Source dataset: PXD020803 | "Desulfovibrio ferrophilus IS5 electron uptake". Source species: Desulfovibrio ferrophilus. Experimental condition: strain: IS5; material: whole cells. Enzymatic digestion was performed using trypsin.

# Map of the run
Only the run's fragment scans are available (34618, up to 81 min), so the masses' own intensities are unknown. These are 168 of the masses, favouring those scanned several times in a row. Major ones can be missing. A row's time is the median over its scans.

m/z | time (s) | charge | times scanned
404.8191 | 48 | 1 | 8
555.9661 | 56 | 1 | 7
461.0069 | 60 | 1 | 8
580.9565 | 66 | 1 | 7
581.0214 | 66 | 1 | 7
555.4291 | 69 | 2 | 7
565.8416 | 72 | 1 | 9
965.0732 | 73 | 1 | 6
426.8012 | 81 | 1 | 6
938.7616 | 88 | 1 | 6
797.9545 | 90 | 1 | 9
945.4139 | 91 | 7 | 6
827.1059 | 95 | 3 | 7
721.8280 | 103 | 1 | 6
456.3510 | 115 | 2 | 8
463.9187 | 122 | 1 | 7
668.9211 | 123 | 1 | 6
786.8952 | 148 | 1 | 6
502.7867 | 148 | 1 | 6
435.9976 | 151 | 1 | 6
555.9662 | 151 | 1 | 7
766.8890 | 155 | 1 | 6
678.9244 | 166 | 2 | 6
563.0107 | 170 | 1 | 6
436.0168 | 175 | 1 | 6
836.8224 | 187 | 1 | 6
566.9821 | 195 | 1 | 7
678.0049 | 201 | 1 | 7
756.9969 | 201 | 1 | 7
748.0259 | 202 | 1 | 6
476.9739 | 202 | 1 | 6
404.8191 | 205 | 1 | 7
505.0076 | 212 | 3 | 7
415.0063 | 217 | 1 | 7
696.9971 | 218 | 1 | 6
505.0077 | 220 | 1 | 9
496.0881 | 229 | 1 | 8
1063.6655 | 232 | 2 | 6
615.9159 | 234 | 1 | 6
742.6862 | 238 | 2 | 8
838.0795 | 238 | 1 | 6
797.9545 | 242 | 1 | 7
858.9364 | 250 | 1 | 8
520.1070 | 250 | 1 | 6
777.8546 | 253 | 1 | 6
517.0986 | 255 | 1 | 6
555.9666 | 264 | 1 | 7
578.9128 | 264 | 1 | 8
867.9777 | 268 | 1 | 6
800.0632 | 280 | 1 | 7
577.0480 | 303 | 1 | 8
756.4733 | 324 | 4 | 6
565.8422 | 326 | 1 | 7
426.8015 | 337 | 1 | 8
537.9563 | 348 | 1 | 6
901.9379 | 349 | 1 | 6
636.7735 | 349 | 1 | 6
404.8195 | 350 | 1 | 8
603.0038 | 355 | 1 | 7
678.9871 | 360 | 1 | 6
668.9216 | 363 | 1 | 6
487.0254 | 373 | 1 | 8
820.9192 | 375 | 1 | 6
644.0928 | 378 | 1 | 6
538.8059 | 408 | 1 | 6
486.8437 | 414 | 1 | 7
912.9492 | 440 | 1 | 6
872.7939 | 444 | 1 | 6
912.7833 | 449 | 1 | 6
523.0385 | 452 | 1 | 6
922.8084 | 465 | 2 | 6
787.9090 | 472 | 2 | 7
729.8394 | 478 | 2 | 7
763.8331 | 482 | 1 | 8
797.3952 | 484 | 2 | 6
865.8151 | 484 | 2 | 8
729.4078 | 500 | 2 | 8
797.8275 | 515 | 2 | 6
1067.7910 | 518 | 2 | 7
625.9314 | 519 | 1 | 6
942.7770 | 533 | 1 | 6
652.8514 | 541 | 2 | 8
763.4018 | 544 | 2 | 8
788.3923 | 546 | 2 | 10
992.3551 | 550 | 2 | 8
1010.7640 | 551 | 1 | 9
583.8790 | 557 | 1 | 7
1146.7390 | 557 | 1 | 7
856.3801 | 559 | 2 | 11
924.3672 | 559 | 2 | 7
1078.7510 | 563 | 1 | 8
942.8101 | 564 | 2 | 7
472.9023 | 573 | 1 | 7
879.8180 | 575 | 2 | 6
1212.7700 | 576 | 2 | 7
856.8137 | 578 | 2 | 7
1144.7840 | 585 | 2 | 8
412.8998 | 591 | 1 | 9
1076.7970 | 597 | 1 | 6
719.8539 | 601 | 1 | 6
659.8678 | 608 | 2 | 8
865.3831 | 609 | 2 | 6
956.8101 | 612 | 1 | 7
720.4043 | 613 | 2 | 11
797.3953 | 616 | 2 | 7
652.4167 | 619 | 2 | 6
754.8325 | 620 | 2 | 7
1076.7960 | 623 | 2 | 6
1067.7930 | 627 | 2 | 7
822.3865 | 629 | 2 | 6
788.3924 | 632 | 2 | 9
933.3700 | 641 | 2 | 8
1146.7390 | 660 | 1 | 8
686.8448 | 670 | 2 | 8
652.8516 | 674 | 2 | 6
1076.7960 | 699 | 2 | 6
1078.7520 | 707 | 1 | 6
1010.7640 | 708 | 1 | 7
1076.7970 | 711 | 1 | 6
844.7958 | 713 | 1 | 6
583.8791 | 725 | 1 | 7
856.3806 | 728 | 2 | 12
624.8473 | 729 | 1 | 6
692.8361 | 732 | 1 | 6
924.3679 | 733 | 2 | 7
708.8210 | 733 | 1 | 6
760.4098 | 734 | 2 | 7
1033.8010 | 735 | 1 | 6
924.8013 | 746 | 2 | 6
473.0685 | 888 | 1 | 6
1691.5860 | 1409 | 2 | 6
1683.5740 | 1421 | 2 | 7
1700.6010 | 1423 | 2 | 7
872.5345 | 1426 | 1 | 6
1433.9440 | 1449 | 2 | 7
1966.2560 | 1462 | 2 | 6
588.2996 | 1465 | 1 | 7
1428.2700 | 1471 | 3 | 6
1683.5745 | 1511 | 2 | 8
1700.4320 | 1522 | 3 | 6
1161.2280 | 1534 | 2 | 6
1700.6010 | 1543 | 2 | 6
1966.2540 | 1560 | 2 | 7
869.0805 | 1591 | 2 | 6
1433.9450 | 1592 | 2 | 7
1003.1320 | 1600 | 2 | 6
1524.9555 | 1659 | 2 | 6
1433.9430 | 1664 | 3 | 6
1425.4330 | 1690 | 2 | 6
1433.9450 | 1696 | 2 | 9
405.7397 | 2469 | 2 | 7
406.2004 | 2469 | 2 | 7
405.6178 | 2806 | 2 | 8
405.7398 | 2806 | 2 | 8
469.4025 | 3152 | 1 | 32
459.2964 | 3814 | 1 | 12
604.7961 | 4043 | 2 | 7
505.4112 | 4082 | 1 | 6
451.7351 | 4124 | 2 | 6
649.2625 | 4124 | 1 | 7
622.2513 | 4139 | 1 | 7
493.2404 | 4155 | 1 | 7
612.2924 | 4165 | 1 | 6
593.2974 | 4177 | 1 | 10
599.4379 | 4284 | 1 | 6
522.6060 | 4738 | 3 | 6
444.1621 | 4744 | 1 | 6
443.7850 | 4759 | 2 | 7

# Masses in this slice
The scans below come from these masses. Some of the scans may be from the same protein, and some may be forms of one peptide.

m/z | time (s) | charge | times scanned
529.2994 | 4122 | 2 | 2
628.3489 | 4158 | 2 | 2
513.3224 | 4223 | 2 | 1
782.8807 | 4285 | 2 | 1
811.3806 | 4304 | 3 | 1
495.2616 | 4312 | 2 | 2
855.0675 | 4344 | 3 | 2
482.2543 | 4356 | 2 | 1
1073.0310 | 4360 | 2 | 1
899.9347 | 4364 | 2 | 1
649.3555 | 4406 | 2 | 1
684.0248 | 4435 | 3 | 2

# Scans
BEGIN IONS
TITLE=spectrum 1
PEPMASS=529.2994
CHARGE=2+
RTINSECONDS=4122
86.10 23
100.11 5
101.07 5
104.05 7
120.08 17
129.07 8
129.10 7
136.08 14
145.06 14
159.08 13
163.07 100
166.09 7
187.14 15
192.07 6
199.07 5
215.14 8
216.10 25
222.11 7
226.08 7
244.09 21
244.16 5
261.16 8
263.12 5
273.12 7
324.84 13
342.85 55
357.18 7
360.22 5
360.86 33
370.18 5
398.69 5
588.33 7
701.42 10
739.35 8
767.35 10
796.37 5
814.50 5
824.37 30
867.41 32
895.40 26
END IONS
Peak labels:
261.16,y2
360.22,y3
588.33,y5
701.42,y6
814.50,y7
244.09,b2
357.18,b3
129.10,y1-H2O
226.08,b2-H2O
216.10,a2
86.10,L/I immonium
Rank 1: NEIIVEVNK, probability 0.85

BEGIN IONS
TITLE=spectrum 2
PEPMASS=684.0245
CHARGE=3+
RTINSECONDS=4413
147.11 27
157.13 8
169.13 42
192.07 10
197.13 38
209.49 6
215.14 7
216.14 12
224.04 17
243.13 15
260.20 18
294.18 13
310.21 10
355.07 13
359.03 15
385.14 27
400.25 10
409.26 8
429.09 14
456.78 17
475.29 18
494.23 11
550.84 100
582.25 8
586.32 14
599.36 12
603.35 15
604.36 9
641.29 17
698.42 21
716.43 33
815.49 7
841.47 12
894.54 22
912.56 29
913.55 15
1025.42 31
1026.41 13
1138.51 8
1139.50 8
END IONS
Peak labels:
147.11,y1
260.20,y2
475.29,y5
603.35,y6
716.43,y7
912.56,y9
456.78,y9^2+
216.14,b2
494.23,b4
641.29,b5
1025.42,b9
1138.51,b10
400.25,y4-H2O
586.32,y6-NH3
698.42,y7-H2O
894.54,y9-H2O
169.13,int. PV-CO
197.13,int. PV
310.21,int. IPV
385.14,int. PGDD
Rank 1: SKYDFPGDDIPVIQGSALK, probability 0.99

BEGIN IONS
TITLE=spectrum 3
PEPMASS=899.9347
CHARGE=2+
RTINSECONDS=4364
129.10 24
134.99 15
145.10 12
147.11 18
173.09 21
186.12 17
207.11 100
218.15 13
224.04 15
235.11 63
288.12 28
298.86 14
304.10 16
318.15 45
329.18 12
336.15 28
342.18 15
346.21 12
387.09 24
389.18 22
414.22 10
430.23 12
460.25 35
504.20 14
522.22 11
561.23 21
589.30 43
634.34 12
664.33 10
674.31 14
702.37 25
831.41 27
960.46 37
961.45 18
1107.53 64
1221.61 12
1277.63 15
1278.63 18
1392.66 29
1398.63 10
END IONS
Peak labels:
147.11,y1
218.15,y2
346.21,y3
460.25,y4
589.30,y5
702.37,y6
831.41,y7
960.46,y8
1107.53,y9
1277.63,y11
1392.66,y12
235.11,b2
336.15,b3
522.22,b5
129.10,y1-H2O
329.18,y3-NH3
318.15,b3-H2O
389.18,b4-H2O
504.20,b5-H2O
561.23,b6-H2O
674.31,b7-H2O
207.11,a2
145.10,int. TA-CO
173.09,int. TA
288.12,int. TAD
1278.63,y11 13C
Rank 1: SFTADGLFEEIENQAK, probability 0.99

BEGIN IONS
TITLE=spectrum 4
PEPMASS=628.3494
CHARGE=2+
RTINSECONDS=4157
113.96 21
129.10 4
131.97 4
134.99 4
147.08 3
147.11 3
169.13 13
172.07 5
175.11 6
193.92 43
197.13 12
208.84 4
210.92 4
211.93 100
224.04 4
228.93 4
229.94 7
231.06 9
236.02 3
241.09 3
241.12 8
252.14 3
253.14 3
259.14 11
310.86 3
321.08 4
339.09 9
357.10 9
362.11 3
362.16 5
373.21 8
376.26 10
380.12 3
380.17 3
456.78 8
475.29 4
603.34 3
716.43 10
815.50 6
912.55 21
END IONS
Against scan 2, this peptide measures about 794.37 Da lighter. Recurring here: scan 2's y1, y5, y6, y7, y9 and y9^2+. Shifted by that mass: scan 2's b9 to 231.06 (b2 here).
Peak labels:
147.11,y1
475.29,y5
603.34,y6
716.43,y7
815.50,y8
912.55,y9
456.78,y9^2+
231.06,b2
129.10,y1-H2O
Rank 1: DDIPVIQGSALK, probability 0.99

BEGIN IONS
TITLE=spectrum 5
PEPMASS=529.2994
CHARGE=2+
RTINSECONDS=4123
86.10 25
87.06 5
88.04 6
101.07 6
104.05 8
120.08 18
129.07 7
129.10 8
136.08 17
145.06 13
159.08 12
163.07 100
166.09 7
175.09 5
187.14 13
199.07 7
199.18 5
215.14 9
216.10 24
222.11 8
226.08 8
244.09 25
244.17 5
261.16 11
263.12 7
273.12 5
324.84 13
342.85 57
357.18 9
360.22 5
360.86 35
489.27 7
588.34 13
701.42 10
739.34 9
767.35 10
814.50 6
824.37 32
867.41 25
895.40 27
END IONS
Same precursor as scan 1 and at about the same time. Shared peaks include scan 1's b2, b3, y2, y3, y5, y6 and y7.
Peak labels:
261.16,y2
360.22,y3
489.27,y4
588.34,y5
701.42,y6
814.50,y7
244.09,b2
357.18,b3
129.10,y1-H2O
226.08,b2-H2O
87.06,a1
216.10,a2
86.10,L/I immonium
Rank 1: NEIIVEVNK, probability 0.99

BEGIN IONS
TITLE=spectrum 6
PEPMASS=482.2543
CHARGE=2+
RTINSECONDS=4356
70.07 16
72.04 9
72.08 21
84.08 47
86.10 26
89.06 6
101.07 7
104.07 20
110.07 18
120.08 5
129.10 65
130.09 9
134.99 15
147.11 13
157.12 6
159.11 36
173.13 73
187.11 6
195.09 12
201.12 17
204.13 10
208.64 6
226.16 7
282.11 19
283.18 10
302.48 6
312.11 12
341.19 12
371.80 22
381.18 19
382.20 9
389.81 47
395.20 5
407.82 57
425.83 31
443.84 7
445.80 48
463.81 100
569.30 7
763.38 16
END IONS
Peak labels:
147.11,y1
204.13,y2
341.19,y3
569.30,y5
763.38,y7
382.20,y7^2+
201.12,b2
395.20,b4
129.10,y1-H2O
130.09,y1-NH3
187.11,y2-NH3
173.13,a2
72.08,V immonium
84.08,K-NH3 immonium
86.10,L/I immonium
110.07,H immonium
Rank 1: TVGHIDHGK, probability 0.85

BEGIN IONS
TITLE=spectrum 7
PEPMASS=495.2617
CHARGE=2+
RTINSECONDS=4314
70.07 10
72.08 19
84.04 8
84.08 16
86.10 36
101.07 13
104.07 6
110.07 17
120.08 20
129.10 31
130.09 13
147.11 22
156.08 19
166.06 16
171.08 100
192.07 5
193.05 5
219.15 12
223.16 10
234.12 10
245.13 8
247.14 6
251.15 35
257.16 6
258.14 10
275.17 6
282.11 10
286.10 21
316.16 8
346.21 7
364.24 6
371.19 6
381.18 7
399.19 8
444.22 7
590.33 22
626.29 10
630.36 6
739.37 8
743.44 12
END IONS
Peak labels:
156.08,y1
626.29,y7
739.37,y8
251.15,b2
364.24,b3
223.16,a2
84.04,E-H2O immonium
86.10,L/I immonium
110.07,H immonium
Rank 1: LHLAEAAGAH, probability 0.55

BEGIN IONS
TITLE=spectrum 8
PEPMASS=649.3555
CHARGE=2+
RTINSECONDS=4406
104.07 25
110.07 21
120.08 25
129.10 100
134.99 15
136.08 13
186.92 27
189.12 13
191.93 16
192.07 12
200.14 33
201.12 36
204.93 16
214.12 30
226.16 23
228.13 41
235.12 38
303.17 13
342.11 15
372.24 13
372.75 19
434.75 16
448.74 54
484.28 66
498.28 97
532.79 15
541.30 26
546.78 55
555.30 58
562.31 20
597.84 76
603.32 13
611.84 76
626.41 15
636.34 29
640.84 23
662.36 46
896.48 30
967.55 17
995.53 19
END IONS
Peak labels:
189.12,y2
303.17,y3
636.34,y6
662.36,b5
896.48,b7
448.74,b7^2+
995.53,b8
498.28,b8^2+
555.30,b9^2+
611.84,b10^2+
546.78,b9-NH3^2+
603.32,b10-NH3^2+
967.55,a8
640.84,prec-NH3^2+
200.14,int. NI-CO
214.12,int. VN
226.16,int. KP
228.13,int. NI
235.12,int. PH
110.07,H immonium
120.08,F immonium
Rank 1: FERTKPHVNIG, probability 0.99

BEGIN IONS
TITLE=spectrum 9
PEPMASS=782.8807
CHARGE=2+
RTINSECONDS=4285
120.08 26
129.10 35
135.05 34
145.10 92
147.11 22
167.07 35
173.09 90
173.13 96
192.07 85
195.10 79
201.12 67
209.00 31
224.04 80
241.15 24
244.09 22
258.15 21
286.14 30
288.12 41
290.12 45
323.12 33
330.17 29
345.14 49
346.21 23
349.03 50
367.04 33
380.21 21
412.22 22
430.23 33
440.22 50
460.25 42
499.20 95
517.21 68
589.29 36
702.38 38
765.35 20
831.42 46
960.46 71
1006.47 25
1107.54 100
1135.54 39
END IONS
Against scan 3, this peptide measures about 234.11 Da lighter. Recurring here: scan 3's y1, y3, y4, y5, y6, y7, y8 and y9. Moved by the same mass: scan 3's b5 to 288.12 (b3 here).
Peak labels:
147.11,y1
346.21,y3
460.25,y4
589.29,y5
702.38,y6
831.42,y7
960.46,y8
1107.54,y9
173.09,b2
288.12,b3
345.14,b4
129.10,y1-H2O
201.12,y2-NH3
440.22,b5-H2O
145.10,a2
244.09,int. EN
286.14,int. DGL
120.08,F immonium
Rank 1: TADGLFEEIENQAK, probability 0.99

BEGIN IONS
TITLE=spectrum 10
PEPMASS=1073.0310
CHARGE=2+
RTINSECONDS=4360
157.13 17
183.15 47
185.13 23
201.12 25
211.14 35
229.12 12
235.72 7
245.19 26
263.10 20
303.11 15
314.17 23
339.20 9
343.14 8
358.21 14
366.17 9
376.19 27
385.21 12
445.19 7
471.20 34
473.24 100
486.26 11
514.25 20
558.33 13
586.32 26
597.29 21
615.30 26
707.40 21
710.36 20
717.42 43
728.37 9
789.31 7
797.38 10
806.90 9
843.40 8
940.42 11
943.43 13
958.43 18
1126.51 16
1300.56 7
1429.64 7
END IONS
Peak labels:
245.19,y2
717.42,y6
185.13,b2
314.17,b3
385.21,b4
514.25,b5
615.30,b6
728.37,b7
843.40,b8
958.43,b9
1126.51,b11
1300.56,b12
597.29,b6-H2O
710.36,b7-H2O
940.42,b9-H2O
157.13,a2
486.26,a5
339.20,int. QPI
343.14,int. PAC[+71.0371]
358.21,int. PIF
376.19,int. IFD
445.19,int. TLDD
471.20,int. PAC[+71.0371]Q
473.24,int. PIFD
586.32,int. PIFDL
Rank 1: ALEAETLDDPAC[+71.0371]QPIFDLL, probability 0.90

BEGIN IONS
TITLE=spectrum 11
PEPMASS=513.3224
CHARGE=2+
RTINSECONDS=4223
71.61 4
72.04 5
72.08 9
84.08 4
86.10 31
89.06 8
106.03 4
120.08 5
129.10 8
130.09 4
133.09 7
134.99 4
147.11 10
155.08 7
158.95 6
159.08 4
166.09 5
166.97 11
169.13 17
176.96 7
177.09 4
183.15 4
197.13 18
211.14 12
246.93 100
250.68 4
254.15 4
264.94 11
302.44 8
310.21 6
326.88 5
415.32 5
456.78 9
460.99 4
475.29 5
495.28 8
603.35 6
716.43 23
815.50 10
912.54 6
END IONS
Against scan 4, the neutral mass is about 230.05 Da lighter. The peaks in common include scan 4's y1, y5, y6, y7, y8, y9 and y9^2+.
Peak labels:
147.11,y1
475.29,y5
603.35,y6
716.43,y7
815.50,y8
912.54,y9
456.78,y9^2+
211.14,b2
310.21,b3
129.10,y1-H2O
130.09,y1-NH3
183.15,a2
72.08,V immonium
84.08,K-NH3 immonium
86.10,L/I immonium
Rank 1: IPVIQGSALK, probability 0.99

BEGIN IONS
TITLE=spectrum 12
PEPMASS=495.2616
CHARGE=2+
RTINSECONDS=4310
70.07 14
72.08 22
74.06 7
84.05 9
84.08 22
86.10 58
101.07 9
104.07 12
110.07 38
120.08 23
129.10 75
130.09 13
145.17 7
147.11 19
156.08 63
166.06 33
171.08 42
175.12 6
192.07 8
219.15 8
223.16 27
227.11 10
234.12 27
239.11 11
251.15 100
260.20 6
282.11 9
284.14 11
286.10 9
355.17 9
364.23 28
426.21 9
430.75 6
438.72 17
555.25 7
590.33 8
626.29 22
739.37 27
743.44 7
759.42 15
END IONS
Peak labels:
156.08,y1
227.11,y2
284.14,y3
355.17,y4
426.21,y5
555.25,y6
626.29,y7
739.37,y8
438.72,y9^2+
251.15,b2
364.23,b3
223.16,a2
84.05,E-H2O immonium
86.10,L/I immonium
110.07,H immonium
Rank 1: LHLAEAAGAH, probability 0.99

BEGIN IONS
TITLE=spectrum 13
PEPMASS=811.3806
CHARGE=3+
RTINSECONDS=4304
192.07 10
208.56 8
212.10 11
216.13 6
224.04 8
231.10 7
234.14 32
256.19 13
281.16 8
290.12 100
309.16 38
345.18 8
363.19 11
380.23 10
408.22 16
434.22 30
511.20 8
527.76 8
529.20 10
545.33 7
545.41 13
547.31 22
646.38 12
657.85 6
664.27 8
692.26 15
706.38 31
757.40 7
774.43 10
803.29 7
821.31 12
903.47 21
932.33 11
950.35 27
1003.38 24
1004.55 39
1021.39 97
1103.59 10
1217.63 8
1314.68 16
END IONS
Peak labels:
234.14,y2
363.19,y3
434.22,y4
547.31,y5
646.38,y6
774.43,y7
903.47,y8
1103.59,y10
1217.63,y11
1314.68,y12
657.85,y12^2+
706.38,y13^2+
529.20,b4
692.26,b5
821.31,b6
950.35,b7
1021.39,b8
511.20,b8^2+
216.13,y2-H2O
345.18,y3-H2O
757.40,y7-NH3
803.29,b6-H2O
932.33,b7-H2O
1003.38,b8-H2O
664.27,a5
212.10,int. PN
231.10,int. TE
309.16,int. PPN
408.22,int. PPNV
Rank 1: EFDHYEEAPPNVTEQVIAESK, probability 0.99

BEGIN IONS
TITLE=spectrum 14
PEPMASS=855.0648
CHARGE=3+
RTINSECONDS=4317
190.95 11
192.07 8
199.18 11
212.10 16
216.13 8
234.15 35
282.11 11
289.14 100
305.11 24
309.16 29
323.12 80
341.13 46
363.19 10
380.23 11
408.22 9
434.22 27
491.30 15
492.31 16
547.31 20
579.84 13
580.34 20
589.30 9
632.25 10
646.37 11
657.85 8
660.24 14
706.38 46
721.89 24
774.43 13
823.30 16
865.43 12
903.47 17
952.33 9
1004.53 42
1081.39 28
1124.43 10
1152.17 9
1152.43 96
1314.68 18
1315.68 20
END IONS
Compared with scan 13, this peptide measures about 131.05 Da heavier. Recurring here: scan 13's y4, y5, y6, y7, y8, y12, y12^2+ and y13^2+. Shifted by that mass: scan 13's b4 to 660.24 (b5 here), b5 to 823.30 (b6 here), b7 to 1081.39 (b8 here), b8 to 1152.43 (b9 here).
Peak labels:
234.15,y2
363.19,y3
434.22,y4
547.31,y5
646.37,y6
774.43,y7
903.47,y8
1004.53,y9
1314.68,y12
657.85,y12^2+
706.38,y13^2+
660.24,b5
823.30,b6
1081.39,b8
1152.43,b9
216.13,y2-H2O
1124.43,a9
212.10,int. PN
309.16,int. PPN
408.22,int. PPNV
1315.68,y12 13C
Rank 1: MEFDHYEEAPPNVTEQVIAESK, probability 0.99

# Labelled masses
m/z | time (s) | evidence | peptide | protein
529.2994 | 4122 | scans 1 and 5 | NEIIVEVNK | Outer membrane chaperone Skp OmpH (A0A2Z6AV45)
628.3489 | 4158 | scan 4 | DDIPVIQGSALK | tuf
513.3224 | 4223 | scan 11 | IPVIQGSALK | tuf
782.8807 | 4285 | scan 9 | TADGLFEEIENQAK | Phosphomethylpyrimidine synthase (A0A2Z6B0M6)
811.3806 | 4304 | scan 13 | EFDHYEEAPPNVTEQVIAESK | Elongation factor G (A0A2Z6AUA4)
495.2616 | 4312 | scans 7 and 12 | LHLAEAAGAH | Phosphomethylpyrimidine synthase (A0A2Z6B0M6)
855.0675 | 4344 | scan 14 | MEFDHYEEAPPNVTEQVIAESK | Elongation factor G (A0A2Z6AUA4)
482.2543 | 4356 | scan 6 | TVGHIDHGK | tuf
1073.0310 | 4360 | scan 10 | ALEAETLDDPAC[+71.0371]QPIFDLL | tuf
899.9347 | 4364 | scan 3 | SFTADGLFEEIENQAK | Phosphomethylpyrimidine synthase (A0A2Z6B0M6)
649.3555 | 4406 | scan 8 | FERTKPHVNIG | tuf
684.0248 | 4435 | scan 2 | SKYDFPGDDIPVIQGSALK | tuf

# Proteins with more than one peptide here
- Scans 2, 4, 6, 8, 10 and 11: 6 peptides of Elongation factor Tu (tuf, A0A2Z6AV83). These scans cover residues 6-25 and 159-196 of its 397 residues.
- Scans 3, 9 and 12: 3 peptides of Phosphomethylpyrimidine synthase (DFE_2326, A0A2Z6B0M6). These scans cover residues 82-91 and 138-153 of its 421 residues. Scan 7 may belong here too.
- Scans 13 and 14: 2 peptides of Elongation factor G (DFE_0082, A0A2Z6AUA4). These scans cover residues 660-681 of its 685 residues.